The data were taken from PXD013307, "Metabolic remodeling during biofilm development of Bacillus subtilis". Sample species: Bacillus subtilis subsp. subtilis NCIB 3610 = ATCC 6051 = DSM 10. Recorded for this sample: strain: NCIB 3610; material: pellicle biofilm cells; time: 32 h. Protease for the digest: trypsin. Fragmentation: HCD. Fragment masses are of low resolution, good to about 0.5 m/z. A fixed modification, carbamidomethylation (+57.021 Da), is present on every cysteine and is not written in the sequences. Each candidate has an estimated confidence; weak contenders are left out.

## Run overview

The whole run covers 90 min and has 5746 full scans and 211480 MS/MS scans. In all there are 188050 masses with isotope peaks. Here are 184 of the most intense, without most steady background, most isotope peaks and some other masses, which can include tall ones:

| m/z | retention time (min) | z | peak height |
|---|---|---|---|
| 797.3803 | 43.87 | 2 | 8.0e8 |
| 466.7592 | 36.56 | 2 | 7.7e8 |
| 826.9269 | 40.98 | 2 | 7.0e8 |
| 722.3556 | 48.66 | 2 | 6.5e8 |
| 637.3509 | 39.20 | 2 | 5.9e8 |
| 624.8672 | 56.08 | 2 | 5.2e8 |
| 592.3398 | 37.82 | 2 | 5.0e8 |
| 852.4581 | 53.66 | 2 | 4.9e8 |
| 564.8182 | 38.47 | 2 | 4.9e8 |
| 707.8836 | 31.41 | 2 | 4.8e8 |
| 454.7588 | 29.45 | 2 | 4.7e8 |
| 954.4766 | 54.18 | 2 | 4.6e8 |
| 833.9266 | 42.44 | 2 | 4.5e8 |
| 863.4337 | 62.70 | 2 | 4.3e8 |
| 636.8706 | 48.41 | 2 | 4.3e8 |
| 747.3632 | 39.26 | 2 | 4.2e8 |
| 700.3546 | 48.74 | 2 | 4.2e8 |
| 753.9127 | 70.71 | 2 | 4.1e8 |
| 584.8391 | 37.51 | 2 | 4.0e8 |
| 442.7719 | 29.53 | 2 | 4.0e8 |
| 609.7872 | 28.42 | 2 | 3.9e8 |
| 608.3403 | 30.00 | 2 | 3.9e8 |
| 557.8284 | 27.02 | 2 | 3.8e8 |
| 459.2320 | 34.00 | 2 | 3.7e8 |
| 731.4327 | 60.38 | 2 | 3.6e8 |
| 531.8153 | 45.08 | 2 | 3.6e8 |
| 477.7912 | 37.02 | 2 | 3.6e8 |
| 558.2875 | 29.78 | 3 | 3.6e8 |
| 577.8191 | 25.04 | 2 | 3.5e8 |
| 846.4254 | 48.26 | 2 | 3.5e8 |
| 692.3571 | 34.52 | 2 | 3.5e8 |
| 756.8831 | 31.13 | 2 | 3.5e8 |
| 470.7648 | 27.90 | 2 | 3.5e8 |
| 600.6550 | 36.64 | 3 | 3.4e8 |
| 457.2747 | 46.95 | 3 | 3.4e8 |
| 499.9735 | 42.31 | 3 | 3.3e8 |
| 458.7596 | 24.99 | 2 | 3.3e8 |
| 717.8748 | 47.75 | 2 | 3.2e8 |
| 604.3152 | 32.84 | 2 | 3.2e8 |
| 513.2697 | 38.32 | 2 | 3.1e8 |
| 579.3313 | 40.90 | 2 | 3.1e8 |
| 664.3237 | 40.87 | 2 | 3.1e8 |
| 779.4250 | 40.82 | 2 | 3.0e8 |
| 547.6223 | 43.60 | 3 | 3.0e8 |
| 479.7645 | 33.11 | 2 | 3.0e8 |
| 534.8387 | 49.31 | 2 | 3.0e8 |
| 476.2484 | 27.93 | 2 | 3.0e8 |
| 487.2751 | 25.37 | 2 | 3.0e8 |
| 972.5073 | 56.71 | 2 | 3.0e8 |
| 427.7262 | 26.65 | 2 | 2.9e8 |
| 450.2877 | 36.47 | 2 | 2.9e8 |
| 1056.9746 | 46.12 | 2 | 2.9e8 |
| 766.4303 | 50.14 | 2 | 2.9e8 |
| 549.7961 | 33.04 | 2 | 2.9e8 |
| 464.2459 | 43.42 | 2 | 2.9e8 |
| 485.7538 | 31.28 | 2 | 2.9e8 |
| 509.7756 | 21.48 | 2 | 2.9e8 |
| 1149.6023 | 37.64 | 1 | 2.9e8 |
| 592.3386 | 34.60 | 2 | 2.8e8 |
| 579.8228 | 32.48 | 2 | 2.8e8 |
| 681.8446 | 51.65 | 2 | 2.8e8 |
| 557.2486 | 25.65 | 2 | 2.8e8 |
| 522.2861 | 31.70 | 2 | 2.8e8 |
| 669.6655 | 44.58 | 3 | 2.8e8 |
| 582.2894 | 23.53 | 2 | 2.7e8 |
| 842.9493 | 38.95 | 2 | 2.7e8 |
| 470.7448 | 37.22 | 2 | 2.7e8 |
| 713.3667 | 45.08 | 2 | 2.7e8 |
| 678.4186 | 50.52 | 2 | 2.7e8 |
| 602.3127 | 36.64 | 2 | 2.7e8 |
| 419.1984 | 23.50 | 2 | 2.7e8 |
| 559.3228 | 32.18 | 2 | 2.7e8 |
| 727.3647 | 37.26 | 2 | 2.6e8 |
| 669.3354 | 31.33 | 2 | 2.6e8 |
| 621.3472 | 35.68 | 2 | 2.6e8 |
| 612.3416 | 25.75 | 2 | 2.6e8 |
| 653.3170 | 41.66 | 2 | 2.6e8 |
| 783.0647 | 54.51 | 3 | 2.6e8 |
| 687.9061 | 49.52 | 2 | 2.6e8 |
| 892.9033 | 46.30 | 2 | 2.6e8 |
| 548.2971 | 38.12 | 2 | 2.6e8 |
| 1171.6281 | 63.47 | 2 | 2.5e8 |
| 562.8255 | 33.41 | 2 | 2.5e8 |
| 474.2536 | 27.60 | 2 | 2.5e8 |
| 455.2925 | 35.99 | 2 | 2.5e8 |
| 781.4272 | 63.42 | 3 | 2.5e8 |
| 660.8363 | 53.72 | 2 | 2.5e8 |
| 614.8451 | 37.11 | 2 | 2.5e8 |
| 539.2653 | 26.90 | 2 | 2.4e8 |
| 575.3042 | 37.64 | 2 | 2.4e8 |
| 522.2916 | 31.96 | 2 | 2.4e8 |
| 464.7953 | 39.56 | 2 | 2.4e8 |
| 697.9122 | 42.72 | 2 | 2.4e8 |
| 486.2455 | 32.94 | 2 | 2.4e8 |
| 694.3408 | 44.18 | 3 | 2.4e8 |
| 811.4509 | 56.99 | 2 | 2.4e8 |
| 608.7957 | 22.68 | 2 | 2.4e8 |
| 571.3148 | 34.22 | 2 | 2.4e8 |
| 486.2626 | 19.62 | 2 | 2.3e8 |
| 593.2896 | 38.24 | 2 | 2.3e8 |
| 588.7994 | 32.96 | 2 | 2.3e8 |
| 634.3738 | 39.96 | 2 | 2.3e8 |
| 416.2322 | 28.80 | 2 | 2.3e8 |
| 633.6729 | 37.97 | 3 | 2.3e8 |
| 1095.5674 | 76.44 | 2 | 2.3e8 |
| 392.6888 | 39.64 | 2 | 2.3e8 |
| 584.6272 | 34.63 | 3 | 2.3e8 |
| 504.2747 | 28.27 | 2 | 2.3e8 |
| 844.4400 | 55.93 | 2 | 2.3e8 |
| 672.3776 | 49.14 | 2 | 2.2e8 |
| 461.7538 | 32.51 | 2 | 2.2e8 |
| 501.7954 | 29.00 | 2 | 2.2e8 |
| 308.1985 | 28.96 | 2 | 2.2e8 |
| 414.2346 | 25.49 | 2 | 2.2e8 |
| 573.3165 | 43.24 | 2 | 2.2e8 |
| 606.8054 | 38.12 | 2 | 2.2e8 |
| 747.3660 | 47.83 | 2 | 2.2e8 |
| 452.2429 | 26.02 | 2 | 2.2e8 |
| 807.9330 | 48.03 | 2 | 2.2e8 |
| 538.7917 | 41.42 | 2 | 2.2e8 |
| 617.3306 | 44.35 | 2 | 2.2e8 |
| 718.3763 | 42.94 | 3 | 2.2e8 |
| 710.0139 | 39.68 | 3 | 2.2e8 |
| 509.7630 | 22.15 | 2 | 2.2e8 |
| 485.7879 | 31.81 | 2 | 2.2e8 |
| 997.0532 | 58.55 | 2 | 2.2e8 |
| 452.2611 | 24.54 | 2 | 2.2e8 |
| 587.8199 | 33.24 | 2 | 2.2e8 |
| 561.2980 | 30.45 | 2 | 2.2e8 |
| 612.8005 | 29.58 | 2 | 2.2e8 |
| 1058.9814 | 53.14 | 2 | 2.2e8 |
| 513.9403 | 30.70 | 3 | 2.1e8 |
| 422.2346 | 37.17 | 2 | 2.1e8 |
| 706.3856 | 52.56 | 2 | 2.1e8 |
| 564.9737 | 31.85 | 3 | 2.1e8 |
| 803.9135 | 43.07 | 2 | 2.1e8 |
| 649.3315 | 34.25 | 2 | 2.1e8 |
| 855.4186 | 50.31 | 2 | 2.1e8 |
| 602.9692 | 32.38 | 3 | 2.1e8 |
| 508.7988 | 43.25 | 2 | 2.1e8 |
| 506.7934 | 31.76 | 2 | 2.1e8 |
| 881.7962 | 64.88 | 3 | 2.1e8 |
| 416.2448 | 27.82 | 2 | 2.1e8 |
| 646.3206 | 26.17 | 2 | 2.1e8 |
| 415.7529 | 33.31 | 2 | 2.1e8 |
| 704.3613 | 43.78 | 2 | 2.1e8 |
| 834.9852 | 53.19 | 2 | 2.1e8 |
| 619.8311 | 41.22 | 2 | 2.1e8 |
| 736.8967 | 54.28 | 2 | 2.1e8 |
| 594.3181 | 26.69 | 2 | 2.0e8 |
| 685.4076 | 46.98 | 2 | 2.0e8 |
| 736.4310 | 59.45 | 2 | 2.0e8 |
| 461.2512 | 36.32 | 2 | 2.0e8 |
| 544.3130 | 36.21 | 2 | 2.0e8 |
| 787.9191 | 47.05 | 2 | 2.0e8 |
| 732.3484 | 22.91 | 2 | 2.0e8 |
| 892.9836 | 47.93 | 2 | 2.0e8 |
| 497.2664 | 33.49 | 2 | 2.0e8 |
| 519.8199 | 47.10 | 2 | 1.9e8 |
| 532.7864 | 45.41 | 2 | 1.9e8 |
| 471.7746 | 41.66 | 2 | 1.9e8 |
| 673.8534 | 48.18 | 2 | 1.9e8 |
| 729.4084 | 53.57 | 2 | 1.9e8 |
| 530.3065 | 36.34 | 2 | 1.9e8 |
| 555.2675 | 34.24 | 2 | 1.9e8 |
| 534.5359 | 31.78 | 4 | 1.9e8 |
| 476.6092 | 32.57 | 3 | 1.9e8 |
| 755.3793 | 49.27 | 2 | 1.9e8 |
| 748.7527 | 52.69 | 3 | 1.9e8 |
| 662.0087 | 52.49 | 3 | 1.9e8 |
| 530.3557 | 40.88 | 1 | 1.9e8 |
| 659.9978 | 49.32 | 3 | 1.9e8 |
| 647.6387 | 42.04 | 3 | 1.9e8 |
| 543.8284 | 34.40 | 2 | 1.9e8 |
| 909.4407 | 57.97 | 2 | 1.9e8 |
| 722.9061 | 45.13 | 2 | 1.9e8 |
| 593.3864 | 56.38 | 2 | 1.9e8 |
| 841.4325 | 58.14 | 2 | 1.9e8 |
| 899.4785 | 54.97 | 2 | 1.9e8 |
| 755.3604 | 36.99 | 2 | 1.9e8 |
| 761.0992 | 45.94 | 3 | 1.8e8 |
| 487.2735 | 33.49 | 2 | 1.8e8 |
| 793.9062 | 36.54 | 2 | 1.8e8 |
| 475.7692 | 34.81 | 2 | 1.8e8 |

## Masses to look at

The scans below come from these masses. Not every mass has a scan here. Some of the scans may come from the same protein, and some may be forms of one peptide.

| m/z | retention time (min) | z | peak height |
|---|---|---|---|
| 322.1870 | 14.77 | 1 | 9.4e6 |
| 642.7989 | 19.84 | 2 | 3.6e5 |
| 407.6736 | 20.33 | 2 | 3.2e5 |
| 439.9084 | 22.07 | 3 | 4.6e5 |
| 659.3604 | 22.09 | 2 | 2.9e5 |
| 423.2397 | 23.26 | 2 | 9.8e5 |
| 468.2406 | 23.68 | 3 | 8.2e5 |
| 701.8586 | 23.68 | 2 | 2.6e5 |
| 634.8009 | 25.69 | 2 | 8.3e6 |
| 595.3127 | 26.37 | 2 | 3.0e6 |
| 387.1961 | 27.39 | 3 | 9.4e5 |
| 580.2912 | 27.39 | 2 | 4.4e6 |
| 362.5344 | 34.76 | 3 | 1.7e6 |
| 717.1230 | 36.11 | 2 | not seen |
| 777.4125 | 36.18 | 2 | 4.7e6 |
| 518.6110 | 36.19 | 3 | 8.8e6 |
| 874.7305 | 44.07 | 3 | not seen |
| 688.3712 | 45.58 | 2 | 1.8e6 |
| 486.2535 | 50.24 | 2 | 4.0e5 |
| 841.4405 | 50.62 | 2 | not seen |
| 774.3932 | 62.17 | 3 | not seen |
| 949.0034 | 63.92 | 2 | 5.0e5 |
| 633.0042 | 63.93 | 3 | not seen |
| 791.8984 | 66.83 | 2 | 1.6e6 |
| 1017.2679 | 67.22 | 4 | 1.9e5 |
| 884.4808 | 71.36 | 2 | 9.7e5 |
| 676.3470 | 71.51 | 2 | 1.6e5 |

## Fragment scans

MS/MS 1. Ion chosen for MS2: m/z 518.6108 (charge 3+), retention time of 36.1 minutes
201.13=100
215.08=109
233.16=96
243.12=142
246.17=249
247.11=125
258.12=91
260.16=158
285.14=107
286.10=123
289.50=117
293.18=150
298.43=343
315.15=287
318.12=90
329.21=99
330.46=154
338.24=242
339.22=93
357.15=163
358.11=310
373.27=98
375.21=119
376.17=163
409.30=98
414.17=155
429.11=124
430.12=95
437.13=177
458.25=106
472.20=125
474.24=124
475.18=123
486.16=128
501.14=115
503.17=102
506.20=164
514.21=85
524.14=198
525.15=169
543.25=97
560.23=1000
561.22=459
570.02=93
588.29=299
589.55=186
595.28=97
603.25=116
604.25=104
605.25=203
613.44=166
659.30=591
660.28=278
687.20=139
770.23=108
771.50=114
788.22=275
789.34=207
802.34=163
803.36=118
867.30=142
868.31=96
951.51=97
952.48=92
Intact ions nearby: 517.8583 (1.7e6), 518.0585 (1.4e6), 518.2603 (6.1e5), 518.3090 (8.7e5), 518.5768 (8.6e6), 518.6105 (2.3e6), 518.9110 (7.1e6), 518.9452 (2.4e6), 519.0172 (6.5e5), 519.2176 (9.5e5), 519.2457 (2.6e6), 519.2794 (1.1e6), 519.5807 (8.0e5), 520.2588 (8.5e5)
Assignment: AEHVSVEDVNTIIK
Probability correct: 0.99
Source protein: Uncharacterized protein YqzD (yqzD, O32022)
Labelled peaks:
ion	m/z
y5	588.29
b6-H2O	605.25
b5	524.14
b4	437.13
b5-H2O	506.20
y7	802.34
y2	260.16
b8	867.30
y2-NH3	243.12
y4	474.24
y3	373.27
a6	595.28
b8 M+1	868.31

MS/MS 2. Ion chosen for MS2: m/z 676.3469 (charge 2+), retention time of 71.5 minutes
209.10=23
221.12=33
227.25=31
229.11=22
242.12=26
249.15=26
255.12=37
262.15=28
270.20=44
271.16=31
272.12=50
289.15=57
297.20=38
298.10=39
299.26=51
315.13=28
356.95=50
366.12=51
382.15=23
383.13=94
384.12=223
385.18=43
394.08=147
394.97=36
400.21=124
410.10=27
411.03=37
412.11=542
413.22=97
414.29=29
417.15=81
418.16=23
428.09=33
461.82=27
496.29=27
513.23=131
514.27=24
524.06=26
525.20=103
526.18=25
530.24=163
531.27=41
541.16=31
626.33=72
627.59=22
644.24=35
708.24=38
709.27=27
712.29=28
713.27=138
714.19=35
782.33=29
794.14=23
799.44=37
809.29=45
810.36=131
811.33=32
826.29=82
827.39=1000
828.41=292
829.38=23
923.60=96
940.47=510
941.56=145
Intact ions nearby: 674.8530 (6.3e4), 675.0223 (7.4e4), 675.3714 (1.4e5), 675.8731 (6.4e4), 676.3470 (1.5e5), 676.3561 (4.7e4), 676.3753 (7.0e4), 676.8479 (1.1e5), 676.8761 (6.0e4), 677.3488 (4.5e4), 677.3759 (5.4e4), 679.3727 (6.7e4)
Assignment: no confident match

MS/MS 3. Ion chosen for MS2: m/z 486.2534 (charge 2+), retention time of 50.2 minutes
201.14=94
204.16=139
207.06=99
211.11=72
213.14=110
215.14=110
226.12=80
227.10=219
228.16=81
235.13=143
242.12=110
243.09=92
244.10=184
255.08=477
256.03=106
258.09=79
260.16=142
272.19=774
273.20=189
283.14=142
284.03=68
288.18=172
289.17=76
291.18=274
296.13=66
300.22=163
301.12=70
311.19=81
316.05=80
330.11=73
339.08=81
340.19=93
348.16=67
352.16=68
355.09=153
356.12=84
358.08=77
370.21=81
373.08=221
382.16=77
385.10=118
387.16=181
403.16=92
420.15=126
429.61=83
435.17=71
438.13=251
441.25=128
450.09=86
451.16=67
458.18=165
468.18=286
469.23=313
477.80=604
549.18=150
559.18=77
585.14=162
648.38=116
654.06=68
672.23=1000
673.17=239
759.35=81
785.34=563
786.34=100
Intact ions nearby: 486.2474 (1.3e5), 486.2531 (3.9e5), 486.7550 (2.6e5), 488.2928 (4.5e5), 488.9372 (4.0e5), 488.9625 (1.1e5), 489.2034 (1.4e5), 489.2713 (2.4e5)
Assignment: WLSFFSGK
Probability correct: 0.99
Source protein: Uncharacterized protein YqfD (yqfD, P54469)
Labelled peaks:
ion	m/z
y6	672.23
a2	272.19
y7	785.34
y3	291.18
y4	438.13
y6 M+1	673.17
b3	387.16
b2	300.22
y5	585.14
y2	204.16
y7 M+1	786.34

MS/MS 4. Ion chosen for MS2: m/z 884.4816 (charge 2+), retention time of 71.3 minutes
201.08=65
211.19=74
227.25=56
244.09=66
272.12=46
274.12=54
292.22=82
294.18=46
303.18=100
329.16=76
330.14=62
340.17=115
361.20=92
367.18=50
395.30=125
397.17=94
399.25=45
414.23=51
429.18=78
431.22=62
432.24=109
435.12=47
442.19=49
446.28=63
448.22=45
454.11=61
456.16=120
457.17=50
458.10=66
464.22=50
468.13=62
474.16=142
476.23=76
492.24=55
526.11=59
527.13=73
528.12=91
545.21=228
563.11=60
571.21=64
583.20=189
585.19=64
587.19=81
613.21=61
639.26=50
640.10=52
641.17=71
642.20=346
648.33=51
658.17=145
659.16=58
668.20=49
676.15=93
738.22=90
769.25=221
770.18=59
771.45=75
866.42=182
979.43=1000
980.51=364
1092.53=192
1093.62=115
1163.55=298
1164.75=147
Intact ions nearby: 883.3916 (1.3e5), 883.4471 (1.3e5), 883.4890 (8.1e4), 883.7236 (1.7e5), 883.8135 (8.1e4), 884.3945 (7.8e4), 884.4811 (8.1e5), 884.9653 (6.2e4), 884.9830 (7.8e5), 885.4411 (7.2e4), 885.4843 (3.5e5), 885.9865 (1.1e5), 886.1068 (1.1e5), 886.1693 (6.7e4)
Assignment: LSFGSLAIPIWGMTFK
Probability correct: 0.99
Source protein: Uncharacterized protein YqfD (yqfD, P54469)
Labelled peaks:
ion	m/z
y8	979.43
y8 M+1	980.51
y10	1163.55
y6	769.25
y9	1092.53
y5	583.20
b7-H2O	658.17
b5-H2O	474.16
y3	395.30
y9 M+1	1093.62
b7	676.15
b6-H2O	587.19
b8-H2O	771.45
b2	201.08
y6 M+1	770.18
y4	526.11
b7-H2O M+1	659.16
b5	492.24
a7	648.33
a5	464.22
y2	294.18

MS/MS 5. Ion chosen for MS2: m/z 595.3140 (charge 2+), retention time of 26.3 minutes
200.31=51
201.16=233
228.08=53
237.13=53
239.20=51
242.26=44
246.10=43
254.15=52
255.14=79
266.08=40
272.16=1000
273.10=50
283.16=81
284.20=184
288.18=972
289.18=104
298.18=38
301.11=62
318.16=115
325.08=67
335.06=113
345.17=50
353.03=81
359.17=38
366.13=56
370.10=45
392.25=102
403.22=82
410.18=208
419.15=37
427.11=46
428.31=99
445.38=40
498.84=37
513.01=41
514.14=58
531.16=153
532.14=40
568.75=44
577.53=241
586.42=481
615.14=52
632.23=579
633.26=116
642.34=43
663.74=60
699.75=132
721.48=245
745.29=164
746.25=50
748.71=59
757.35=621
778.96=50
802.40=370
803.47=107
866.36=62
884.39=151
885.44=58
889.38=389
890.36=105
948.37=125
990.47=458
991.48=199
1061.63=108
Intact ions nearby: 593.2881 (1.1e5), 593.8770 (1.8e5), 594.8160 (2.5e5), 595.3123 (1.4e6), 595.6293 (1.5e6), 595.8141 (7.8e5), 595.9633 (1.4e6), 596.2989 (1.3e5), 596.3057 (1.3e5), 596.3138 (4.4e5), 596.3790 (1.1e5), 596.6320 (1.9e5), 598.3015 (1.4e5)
Assignment: QATSGLTQDIR
Probability correct: 0.99
Source protein: Sec-independent protein translocase protein TatAc (tatAc, O31804)
Labelled peaks:
ion	m/z
y2	288.18
y5	632.23
prec-H2O++	586.42
y9	990.47
y8	889.38
y7	802.40
y9 M+1	991.48
b3-NH3	284.20
y6	745.29
y4	531.16
b9-H2O	884.39
y5 M+1	633.26
y10	1061.63
y7 M+1	803.47
y8 M+1	890.36
y3	403.22
b3-H2O	283.16
b3	301.11
y4-NH3	514.14
y6 M+1	746.25
b5-H2O	427.11
b4-H2O	370.10
b7-NH3	642.34
y4 M+1	532.14

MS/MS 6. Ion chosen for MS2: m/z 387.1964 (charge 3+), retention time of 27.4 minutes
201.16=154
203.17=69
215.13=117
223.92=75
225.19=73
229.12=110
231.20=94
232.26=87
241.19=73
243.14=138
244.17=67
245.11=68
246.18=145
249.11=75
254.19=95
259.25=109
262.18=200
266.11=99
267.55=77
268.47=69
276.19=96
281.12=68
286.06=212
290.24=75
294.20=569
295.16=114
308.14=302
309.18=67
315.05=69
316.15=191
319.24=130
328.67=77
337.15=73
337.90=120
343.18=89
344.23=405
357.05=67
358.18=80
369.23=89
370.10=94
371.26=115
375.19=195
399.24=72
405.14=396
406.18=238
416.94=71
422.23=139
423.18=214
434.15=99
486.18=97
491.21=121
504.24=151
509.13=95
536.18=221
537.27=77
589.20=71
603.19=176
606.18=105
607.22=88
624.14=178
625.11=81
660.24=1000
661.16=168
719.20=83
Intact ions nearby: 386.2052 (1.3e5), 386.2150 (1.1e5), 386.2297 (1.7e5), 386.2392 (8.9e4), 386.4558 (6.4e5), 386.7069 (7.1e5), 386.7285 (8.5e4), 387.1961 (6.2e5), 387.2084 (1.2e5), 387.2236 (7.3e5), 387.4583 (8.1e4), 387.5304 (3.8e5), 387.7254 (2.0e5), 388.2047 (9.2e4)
Assignment: GHINSDLEFK
Probability correct: 0.99
Source protein: Cytochrome c oxidase subunit 4B (ctaF, P24013)
Labelled peaks:
ion	m/z
y2	294.20
b4-NH3 or y3-H2O	405.14
b3	308.14
y4	536.18
y3	423.18
b6	624.14
b4	422.23
b5-H2O	491.21
b6-H2O	606.18
b8++	434.15
b5	509.13
b7++	369.23
b6 M+1	625.11
y4 M+1	537.27

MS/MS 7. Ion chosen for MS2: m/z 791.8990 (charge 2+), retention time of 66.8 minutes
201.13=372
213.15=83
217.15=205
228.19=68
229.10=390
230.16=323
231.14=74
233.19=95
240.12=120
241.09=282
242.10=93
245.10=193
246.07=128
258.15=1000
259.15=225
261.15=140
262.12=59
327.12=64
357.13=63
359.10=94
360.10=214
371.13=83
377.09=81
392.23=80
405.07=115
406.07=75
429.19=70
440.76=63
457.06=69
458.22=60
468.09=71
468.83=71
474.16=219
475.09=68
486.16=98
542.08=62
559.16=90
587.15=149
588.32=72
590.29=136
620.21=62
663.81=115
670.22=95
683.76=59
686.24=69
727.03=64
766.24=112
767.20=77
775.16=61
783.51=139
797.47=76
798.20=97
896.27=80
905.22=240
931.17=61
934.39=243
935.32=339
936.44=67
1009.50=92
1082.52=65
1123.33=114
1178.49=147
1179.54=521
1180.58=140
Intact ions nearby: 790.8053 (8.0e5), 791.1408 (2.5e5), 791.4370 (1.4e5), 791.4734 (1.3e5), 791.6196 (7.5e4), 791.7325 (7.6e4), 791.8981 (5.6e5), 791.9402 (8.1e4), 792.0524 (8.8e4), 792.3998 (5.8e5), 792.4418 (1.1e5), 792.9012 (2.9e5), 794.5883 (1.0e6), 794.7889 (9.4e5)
Assignment: WAFPFPAFATWNK
Probability correct: 0.90
Source protein: Uncharacterized protein YobT (yobT, O34910)
Labelled peaks:
ion	m/z
b2	258.15
y8	934.39
a4	474.16
y10	1178.49
y2	261.15
b2-H2O	240.12
b3	405.07
y6	766.24
a3	377.09
y3-H2O	429.19

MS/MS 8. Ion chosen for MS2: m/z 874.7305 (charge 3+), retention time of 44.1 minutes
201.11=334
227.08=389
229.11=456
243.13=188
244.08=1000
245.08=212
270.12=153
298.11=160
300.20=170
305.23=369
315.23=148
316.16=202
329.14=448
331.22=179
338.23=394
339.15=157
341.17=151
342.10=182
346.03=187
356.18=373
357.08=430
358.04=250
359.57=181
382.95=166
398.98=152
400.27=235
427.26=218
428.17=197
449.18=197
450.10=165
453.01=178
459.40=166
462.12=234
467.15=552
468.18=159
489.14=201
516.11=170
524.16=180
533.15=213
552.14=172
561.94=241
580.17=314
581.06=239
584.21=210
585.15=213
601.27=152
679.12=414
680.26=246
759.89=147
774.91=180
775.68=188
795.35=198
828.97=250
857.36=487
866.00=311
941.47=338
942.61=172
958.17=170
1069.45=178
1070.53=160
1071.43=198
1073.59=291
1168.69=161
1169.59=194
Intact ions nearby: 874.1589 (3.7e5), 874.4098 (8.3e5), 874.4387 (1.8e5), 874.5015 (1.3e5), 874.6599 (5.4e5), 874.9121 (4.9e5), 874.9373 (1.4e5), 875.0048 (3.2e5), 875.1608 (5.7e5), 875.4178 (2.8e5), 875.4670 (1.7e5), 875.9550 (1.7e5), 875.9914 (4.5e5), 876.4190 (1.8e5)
Assignment: no peptide assigned

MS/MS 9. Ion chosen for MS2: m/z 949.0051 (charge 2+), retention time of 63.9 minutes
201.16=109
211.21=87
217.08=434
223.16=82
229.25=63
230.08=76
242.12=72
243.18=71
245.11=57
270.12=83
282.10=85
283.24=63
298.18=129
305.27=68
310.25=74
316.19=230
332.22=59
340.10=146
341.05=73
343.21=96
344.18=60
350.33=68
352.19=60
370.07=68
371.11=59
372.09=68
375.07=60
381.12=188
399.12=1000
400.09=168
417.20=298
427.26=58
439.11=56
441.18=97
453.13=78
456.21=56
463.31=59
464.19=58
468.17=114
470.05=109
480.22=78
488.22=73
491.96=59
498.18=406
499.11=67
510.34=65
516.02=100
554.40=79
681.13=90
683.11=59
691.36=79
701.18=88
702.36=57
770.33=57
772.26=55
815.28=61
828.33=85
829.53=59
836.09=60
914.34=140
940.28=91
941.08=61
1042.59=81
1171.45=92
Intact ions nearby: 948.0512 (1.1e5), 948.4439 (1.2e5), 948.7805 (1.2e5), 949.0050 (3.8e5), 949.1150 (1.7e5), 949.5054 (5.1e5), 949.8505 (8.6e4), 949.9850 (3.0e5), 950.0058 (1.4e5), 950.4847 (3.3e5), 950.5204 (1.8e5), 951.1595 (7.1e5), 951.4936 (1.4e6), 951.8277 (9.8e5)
Assignment: SEVTVPLETLFNVYTGK
Probability correct: 0.99
Source protein: Uncharacterized protein YqfD (yqfD, P54469)
Labelled peaks:
ion	m/z
b4-H2O	399.12
b2	217.08
b5-H2O	498.18
b4	417.20
b3	316.19
b4-H2O M+1	400.09
b3-H2O	298.18
y4	468.17
b5	516.02
y10	1171.45
y6	681.13
y7	828.33
y9	1042.59
y12++	691.36
a5	488.22
y3	305.27
b5-H2O M+1	499.11
y7 M+1	829.53

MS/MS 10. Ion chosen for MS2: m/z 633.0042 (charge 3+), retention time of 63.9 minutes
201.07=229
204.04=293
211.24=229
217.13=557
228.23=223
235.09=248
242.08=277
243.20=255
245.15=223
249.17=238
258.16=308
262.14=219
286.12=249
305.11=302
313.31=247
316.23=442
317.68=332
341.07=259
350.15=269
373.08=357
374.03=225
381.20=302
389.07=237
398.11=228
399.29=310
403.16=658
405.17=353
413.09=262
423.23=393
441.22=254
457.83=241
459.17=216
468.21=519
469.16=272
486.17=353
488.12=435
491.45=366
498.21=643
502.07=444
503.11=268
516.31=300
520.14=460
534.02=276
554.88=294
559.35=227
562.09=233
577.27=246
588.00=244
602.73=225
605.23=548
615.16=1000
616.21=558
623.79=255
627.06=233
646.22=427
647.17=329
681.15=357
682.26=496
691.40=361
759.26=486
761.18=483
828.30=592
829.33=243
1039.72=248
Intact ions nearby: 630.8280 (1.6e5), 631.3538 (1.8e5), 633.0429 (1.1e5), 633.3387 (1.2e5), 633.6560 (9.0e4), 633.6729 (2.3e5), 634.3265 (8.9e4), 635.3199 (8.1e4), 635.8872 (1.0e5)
Same neutral mass as scan 9, at another charge and at about the same time. Recurring here: scan 9's b2, b3, b5, y3, y4, y6, y7 and y12++.
Assignment: SEVTVPLETLFNVYTGK
Probability correct: 0.99
Source protein: Uncharacterized protein YqfD (yqfD, P54469)
Labelled peaks:
ion	m/z
y7	828.30
b2	217.13
y4	468.21
b3	316.23
y12++	691.40
y6	681.15
y3	305.11
b5	516.31
y2	204.04
y7 M+1	829.33
prec-H2O+++	627.06

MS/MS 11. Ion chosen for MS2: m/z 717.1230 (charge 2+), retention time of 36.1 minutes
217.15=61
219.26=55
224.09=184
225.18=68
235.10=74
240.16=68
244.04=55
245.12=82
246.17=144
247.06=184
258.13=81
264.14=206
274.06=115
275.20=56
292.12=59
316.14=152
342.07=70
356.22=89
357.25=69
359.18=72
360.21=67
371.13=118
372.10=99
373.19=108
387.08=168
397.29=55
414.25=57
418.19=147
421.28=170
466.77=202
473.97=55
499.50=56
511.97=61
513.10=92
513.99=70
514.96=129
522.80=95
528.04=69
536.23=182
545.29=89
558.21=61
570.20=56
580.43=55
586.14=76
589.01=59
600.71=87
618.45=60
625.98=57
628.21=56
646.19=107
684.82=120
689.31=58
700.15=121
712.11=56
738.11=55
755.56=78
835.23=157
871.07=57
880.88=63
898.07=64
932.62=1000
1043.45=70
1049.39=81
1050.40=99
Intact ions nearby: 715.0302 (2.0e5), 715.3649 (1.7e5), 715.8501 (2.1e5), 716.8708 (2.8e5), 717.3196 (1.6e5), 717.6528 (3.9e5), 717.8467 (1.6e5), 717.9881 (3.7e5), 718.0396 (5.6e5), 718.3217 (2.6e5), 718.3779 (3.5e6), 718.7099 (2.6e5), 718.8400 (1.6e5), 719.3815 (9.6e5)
Assignment: no confident match

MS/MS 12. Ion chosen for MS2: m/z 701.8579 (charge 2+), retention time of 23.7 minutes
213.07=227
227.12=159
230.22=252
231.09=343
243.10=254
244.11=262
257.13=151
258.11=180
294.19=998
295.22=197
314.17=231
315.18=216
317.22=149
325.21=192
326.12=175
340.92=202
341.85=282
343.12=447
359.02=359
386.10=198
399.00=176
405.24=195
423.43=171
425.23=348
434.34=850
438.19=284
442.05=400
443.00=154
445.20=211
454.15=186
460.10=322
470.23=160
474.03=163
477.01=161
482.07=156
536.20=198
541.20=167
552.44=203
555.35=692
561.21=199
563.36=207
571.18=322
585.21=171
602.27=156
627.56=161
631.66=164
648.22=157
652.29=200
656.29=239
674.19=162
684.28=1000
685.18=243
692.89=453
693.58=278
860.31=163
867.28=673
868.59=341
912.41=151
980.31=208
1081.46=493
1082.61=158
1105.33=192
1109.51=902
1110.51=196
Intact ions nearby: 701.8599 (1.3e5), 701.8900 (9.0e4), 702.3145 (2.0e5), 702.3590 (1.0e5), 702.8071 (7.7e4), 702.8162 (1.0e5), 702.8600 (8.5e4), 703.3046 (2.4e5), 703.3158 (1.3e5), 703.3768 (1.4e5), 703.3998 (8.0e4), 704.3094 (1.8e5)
Against scan 6, the neutral mass is about 243.13 Da heavier. Recurring here: that scan's y2 and y4. Shifted by that mass, divided by the ion's charge: scan 6's b6 to 867.28 (b8 here), b8++ to 555.35 (b10++ here).
Assignment: SRGHINSDLEFK
Probability correct: 0.90
Source protein: Cytochrome c oxidase subunit 4B (ctaF, P24013)
Labelled peaks:
ion	m/z
y2	294.19
b10	1109.51
b8++	434.34
b10++	555.35
b8	867.28
prec-H2O++	692.89
b4	438.19
b2	244.11
y4	536.20
b10 M+1	1110.51
b2-NH3	227.12
b6-NH3	648.22

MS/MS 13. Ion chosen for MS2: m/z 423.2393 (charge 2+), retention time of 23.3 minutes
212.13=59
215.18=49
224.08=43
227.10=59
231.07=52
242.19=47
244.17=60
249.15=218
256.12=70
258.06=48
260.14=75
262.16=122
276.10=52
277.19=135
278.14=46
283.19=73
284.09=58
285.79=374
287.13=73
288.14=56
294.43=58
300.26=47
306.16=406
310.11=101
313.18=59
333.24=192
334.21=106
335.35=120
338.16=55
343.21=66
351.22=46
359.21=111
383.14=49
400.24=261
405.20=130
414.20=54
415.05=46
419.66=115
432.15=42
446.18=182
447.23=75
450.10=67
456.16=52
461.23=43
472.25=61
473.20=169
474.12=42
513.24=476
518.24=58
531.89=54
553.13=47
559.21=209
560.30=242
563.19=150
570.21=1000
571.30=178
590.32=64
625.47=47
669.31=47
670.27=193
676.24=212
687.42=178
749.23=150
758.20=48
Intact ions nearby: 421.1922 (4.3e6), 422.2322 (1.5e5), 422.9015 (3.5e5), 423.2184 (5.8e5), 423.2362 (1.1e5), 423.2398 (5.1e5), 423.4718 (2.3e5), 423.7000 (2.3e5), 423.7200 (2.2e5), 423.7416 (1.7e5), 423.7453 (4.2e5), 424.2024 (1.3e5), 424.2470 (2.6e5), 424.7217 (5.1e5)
Assignment: SAQLLADK
Probability correct: 0.99
Source protein: Uncharacterized protein YobT (yobT, O34910)
Labelled peaks:
ion	m/z
b5	513.24
b4	400.24
y5	559.21
y3	333.24
y4	446.18
y6	687.42
y2	262.16
y6-H2O++	335.35
y4 M+1	447.23
b3	287.13
y2-H2O	244.17
b4-NH3	383.14

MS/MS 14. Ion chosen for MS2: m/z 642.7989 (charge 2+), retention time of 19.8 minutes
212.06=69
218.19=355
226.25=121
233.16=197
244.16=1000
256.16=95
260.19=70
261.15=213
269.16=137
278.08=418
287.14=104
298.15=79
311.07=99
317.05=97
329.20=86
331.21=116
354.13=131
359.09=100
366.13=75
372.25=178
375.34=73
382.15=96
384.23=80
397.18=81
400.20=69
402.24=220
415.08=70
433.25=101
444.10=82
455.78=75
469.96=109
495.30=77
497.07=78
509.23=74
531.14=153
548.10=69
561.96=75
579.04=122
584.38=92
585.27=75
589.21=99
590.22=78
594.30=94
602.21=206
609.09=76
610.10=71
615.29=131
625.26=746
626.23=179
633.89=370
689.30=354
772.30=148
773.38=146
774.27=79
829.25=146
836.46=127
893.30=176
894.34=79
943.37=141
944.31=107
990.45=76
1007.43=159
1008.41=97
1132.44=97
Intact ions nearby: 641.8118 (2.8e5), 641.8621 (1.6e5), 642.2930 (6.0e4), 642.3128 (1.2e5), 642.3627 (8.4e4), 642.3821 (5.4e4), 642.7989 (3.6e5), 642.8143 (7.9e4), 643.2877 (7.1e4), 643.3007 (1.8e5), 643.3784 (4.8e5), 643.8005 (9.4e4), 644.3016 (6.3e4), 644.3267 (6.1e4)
Assignment: YNNGM(ox)SAEAIAK
Probability correct: 0.99
Source protein: Uncharacterized protein YqzD (yqzD, O32022)
Labelled peaks:
ion	m/z
b2	278.08
prec-H2O++	633.89
y2	218.19
y7	689.30
y4	402.24
b2-NH3	261.15
y6	602.21
y9	893.30
y10	1007.43
y5	531.14
y8	836.46
b5-NH3	579.04
y3	331.21
y10 M+1	1008.41
y6-H2O	584.38
y4-H2O	384.23
y9 M+1	894.34
y10-H2O++	495.30
y10-NH3	990.45
b3-NH3	375.34
b2-H2O	260.19

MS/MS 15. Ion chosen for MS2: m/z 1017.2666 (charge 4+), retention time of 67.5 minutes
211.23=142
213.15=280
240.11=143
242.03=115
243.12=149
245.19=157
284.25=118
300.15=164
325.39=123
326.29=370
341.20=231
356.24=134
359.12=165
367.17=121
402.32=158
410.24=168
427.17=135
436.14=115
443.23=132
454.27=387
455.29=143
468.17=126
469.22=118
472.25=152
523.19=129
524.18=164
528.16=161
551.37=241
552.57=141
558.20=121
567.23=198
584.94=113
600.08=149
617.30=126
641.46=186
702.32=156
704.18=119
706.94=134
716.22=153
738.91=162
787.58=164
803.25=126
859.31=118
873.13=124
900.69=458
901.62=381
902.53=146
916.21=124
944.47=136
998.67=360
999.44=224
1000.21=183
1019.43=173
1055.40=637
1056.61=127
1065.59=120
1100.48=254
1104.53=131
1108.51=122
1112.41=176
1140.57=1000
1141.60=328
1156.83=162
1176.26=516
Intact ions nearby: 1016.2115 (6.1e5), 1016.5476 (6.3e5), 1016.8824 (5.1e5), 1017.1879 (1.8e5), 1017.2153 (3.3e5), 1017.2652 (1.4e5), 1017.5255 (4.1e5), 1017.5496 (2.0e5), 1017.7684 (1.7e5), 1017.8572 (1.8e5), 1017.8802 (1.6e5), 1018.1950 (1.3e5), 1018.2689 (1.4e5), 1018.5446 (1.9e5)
Assignment: no confident match

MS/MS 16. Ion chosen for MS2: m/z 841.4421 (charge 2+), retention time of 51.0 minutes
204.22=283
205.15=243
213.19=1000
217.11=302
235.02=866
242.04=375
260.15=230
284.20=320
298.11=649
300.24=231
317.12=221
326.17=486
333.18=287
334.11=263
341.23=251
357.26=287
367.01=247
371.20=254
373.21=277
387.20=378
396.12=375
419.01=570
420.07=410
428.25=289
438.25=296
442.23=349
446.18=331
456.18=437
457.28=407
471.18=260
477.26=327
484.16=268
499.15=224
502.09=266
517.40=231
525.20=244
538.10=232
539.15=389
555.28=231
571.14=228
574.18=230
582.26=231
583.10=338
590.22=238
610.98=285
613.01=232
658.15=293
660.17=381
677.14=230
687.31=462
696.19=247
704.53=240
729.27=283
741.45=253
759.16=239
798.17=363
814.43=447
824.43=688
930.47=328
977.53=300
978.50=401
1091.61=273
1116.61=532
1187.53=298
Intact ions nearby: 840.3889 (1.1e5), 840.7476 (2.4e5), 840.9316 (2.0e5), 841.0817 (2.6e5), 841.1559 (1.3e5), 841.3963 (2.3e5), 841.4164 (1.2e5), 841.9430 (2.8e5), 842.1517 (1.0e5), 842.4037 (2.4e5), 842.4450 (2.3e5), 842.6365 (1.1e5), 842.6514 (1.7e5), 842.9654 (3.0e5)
Assignment: not identified

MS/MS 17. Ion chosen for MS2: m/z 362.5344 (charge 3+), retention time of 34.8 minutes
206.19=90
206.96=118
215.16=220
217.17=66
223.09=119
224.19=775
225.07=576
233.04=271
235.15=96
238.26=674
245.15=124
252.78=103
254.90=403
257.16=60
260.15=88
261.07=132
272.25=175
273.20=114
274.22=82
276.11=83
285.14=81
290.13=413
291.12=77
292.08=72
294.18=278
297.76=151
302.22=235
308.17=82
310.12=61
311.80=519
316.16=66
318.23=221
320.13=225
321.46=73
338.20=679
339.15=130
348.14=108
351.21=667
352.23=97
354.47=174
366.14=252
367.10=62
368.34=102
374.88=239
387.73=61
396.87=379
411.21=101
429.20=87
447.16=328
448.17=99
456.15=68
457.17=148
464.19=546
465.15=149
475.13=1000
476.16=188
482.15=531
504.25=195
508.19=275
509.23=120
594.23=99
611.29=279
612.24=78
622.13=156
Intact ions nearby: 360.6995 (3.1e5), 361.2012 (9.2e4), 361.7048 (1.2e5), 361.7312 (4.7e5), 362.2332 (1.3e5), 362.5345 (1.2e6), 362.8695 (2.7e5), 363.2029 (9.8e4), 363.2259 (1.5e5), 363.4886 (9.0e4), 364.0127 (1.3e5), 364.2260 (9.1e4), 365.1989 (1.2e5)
Assignment: HSLHFLGFK
Probability correct: 0.99
Source protein: Uncharacterized protein YqfD (yqfD, P54469)
Labelled peaks:
ion	m/z
b4 or y8++	475.13
b3	338.20
b4++	238.26
y3	351.21
y4	464.19
b5++	311.80
b7++	396.87
y5	611.29
y2	294.18
y6++	374.88
b3-H2O	320.13
y4 M+1	465.15
b6++	368.34
y3 M+1	352.23
y2-H2O	276.11
y5 M+1	612.24
b7-H2O++	387.73
a3	310.12

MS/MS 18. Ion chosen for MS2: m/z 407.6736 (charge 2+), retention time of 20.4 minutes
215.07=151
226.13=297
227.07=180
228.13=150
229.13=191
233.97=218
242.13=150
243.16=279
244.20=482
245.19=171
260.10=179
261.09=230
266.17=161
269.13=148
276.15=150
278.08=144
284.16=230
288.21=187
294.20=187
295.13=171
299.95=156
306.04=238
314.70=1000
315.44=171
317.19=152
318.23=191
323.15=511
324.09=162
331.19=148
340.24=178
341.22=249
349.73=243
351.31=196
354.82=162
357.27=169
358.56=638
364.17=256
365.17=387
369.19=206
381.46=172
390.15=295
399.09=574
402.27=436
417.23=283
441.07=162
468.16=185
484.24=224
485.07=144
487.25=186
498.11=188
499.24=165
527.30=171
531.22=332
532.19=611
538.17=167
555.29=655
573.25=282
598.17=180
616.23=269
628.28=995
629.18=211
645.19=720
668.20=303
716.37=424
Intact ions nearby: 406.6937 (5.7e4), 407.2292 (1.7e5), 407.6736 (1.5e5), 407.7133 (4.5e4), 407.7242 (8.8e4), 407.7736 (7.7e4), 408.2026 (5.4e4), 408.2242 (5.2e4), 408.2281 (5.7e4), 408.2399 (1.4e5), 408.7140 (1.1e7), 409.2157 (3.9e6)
Assignment: no peptide assigned

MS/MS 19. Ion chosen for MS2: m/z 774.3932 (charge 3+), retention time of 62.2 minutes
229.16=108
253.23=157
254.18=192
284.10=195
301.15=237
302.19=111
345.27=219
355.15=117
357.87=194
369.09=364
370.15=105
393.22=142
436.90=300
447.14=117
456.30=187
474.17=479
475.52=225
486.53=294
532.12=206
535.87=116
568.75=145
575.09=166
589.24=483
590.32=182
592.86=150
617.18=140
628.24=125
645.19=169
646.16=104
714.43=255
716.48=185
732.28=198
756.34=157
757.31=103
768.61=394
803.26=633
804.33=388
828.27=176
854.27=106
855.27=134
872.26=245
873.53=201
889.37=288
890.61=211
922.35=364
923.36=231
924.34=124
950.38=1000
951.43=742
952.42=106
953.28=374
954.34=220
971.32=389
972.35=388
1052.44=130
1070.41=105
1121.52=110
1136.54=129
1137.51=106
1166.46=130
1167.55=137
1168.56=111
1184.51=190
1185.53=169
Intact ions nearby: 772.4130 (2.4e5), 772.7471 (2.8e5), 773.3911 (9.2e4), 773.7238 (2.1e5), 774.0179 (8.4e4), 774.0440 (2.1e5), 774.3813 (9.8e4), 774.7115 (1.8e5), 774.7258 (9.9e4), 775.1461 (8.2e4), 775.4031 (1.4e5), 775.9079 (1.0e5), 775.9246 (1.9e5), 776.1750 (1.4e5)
Assignment: no peptide assigned

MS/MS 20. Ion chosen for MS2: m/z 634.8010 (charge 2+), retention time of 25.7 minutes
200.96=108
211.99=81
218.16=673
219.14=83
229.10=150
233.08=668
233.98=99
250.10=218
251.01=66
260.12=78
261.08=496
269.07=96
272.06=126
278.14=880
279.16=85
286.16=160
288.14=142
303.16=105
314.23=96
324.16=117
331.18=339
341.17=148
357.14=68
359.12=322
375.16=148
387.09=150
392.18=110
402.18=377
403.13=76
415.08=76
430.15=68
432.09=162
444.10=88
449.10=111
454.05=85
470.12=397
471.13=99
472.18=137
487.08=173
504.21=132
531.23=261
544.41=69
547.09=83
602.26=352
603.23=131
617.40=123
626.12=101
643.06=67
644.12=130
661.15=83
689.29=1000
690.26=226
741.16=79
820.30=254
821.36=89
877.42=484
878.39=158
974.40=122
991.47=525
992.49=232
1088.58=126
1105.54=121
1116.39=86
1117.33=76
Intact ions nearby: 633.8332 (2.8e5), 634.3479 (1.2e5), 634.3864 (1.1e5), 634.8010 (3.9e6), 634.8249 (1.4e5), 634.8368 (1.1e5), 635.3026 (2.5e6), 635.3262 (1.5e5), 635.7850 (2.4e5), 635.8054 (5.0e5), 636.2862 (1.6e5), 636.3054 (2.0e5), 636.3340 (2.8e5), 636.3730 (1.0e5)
Compared with scan 14, this peptide measures about 16.00 Da lighter. Recurring here: that scan's b2, y2, y3, y4, y5, y6 and y7. Moved by the same mass: that scan's y8 to 820.30, y9 to 877.42, y10 to 991.47.
Assignment: YNNGMSAEAIAK
Probability correct: 0.99
Source protein: Uncharacterized protein YqzD (yqzD, O32022)
Labelled peaks:
ion	m/z
y7	689.29
b2	278.14
y2	218.16
y10	991.47
b2-NH3	261.08
y9	877.42
y4	402.18
y6	602.26
y3	331.18
y5	531.23
y8	820.30
y10 M+1	992.49
y7 M+1	690.26
a2	250.10
b4-NH3	432.09
y9 M+1	878.39
b3-NH3	375.16
y6 M+1	603.23
y10-NH3	974.40
y11	1105.54
b4	449.10
b3	392.18
y8 M+1	821.36
b2-H2O	260.12
y4 M+1	403.13
y11-H2O++	544.41
y9-H2O++	430.15

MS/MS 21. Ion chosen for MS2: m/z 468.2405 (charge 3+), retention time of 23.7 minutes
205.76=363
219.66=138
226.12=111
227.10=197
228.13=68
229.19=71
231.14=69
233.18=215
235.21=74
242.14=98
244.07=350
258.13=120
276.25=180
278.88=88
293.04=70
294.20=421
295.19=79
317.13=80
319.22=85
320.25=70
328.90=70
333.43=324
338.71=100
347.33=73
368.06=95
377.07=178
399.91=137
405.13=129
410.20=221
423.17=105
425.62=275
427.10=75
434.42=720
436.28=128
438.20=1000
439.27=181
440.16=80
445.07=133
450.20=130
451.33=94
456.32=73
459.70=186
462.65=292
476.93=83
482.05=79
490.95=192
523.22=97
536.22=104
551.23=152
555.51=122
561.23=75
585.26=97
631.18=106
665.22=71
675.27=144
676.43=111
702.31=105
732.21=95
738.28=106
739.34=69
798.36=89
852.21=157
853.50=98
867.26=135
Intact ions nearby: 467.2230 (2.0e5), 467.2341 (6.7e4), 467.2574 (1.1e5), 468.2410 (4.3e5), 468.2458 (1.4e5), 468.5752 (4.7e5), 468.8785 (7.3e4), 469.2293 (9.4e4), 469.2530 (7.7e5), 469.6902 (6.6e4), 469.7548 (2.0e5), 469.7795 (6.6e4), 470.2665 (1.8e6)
The same neutral mass as scan 12, in a different charge state and at about the same time. Recurring here: scan 12's b2, b4, b8, b8++, b10++, y2 and y4.
Assignment: SRGHINSDLEFK
Probability correct: 0.99
Source protein: Cytochrome c oxidase subunit 4B (ctaF, P24013)
Labelled peaks:
ion	m/z
b4	438.20
b8++	434.42
y2	294.20
b2	244.07
b6++	333.43
b2-NH3	227.10
b9++	490.95
b4 M+1	439.27
b5++ or y2-H2O	276.25
y7	852.21
b5	551.23
b4++	219.66
b8	867.26
y3-H2O	405.13
b10++	555.51
b2-H2O	226.12
y6	738.28
y3	423.17
y4	536.22
b6	665.22

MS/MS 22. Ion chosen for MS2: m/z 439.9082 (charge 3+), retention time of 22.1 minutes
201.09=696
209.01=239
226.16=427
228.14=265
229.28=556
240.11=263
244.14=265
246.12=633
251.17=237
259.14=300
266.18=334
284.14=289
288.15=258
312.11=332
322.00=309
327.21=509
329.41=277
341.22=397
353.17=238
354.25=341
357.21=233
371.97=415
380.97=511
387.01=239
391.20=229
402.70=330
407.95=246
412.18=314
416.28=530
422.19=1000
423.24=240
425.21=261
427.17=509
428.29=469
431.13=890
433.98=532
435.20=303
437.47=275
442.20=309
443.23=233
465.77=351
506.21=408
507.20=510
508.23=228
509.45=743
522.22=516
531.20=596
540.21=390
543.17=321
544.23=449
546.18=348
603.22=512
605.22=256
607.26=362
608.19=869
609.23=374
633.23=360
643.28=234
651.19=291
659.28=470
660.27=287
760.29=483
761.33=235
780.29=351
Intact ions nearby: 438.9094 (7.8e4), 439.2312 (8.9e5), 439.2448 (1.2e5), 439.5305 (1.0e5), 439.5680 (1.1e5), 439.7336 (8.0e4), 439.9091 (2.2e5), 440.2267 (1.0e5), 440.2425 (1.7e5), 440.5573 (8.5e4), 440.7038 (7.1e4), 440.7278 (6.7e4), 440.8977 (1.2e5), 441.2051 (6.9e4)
Relative to scan 5, the neutral mass is about 128.09 Da heavier. Shifted by that mass: scan 5's y2 to 416.28 (y3 here), y3 to 531.20 (y4 here), y5 to 760.29 (y6 here).
Assignment: QATSGLTQDIRK
Probability correct: 0.99
Source protein: Sec-independent protein translocase protein TatAc (tatAc, O31804)
Labelled peaks:
ion	m/z
y9++	509.45
y4	531.20
prec-H2O+++	433.98
y3	416.28
y6++	380.97
y6	760.29
y5 or b7	659.28
y8++	465.77
b3-NH3	284.14
y7++	437.47
y6 M+1	761.33

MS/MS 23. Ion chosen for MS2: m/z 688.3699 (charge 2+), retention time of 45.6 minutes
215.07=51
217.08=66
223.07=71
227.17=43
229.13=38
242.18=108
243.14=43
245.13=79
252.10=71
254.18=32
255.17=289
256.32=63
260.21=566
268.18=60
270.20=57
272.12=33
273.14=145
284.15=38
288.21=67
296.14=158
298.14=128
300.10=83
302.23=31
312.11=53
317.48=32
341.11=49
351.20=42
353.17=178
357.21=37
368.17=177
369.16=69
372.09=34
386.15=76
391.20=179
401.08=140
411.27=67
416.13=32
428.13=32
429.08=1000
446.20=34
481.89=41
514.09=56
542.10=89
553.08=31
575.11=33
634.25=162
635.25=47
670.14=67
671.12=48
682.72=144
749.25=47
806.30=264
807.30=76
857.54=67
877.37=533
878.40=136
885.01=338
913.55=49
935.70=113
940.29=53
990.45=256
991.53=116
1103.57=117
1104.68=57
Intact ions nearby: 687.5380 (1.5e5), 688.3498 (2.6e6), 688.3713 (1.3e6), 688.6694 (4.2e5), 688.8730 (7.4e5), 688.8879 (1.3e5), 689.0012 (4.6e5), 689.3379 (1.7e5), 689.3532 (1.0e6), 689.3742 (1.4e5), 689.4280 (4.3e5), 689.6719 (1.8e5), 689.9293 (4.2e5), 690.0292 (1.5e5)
Assignment: NGTLIAGDAFQLR
Probability correct: 0.99
Source protein: Uncharacterized protein YobT (yobT, O34910)
Labelled peaks:
ion	m/z
y8	877.37
b3-H2O	255.17
y7	806.30
y9	990.45
b4-H2O	368.17
y5	634.25
b3	273.14
y8 M+1	878.40
y10	1103.57
y9 M+1	991.53
a3	245.13
b4	386.15
y7 M+1	807.30
y2	288.21
y2-H2O	270.20
y10 M+1	1104.68
y6	749.25
y5 M+1	635.25
y3	416.13

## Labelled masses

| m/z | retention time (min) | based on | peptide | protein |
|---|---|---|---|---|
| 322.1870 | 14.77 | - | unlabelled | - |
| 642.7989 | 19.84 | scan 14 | YNNGM(ox)SAEAIAK | yqzD |
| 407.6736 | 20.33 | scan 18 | unlabelled | - |
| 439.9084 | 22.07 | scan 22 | QATSGLTQDIRK | tatAc |
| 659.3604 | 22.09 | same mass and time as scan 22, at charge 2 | QATSGLTQDIRK | tatAc |
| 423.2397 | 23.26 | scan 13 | SAQLLADK | yobT |
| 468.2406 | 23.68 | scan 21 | SRGHINSDLEFK | ctaF |
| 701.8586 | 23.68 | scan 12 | SRGHINSDLEFK | ctaF |
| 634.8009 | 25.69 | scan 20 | YNNGMSAEAIAK | yqzD |
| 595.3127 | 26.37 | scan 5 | QATSGLTQDIR | tatAc |
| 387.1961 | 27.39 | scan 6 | GHINSDLEFK | ctaF |
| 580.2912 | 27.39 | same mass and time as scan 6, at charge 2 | GHINSDLEFK | ctaF |
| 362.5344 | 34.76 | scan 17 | HSLHFLGFK | yqfD |
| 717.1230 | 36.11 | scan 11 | unlabelled | - |
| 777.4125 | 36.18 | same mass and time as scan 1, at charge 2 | AEHVSVEDVNTIIK | yqzD |
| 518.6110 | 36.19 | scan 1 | AEHVSVEDVNTIIK | yqzD |
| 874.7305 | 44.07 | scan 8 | unlabelled | - |
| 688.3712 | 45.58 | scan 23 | NGTLIAGDAFQLR | yobT |
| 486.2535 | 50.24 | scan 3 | WLSFFSGK | yqfD |
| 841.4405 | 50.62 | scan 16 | unlabelled | - |
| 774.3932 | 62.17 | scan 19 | unlabelled | - |
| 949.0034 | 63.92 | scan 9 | SEVTVPLETLFNVYTGK | yqfD |
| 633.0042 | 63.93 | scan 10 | SEVTVPLETLFNVYTGK | yqfD |
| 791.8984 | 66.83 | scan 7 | WAFPFPAFATWNK | yobT |
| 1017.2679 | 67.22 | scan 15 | unlabelled | - |
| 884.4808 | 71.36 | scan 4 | LSFGSLAIPIWGMTFK | yqfD |
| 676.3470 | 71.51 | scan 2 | unlabelled | - |

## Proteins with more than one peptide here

- Scans 1, 14 and 20: 2 peptides of Uncharacterized protein YqzD (yqzD, O32022). These scans cover residues 85-110 of its 117 residues.
- Scans 3, 4, 9, 10 and 17: 4 peptides of Uncharacterized protein YqfD (yqfD, P54469). These scans cover residues 5-12, 252-268, 275-290 and 304-312 of its 398 residues.
- Scans 5 and 22: 2 peptides of Sec-independent protein translocase protein TatAc (tatAc, O31804). These scans cover residues 40-51 of its 62 residues.
- Scans 6, 12 and 21: 2 peptides of Cytochrome c oxidase subunit 4B (ctaF, P24013). These scans cover residues 6-17 of its 110 residues.
- Scans 7, 13 and 23: 3 peptides of Uncharacterized protein YobT (yobT, O34910). These scans cover residues 155-167, 178-190 and 196-203 of its 233 residues.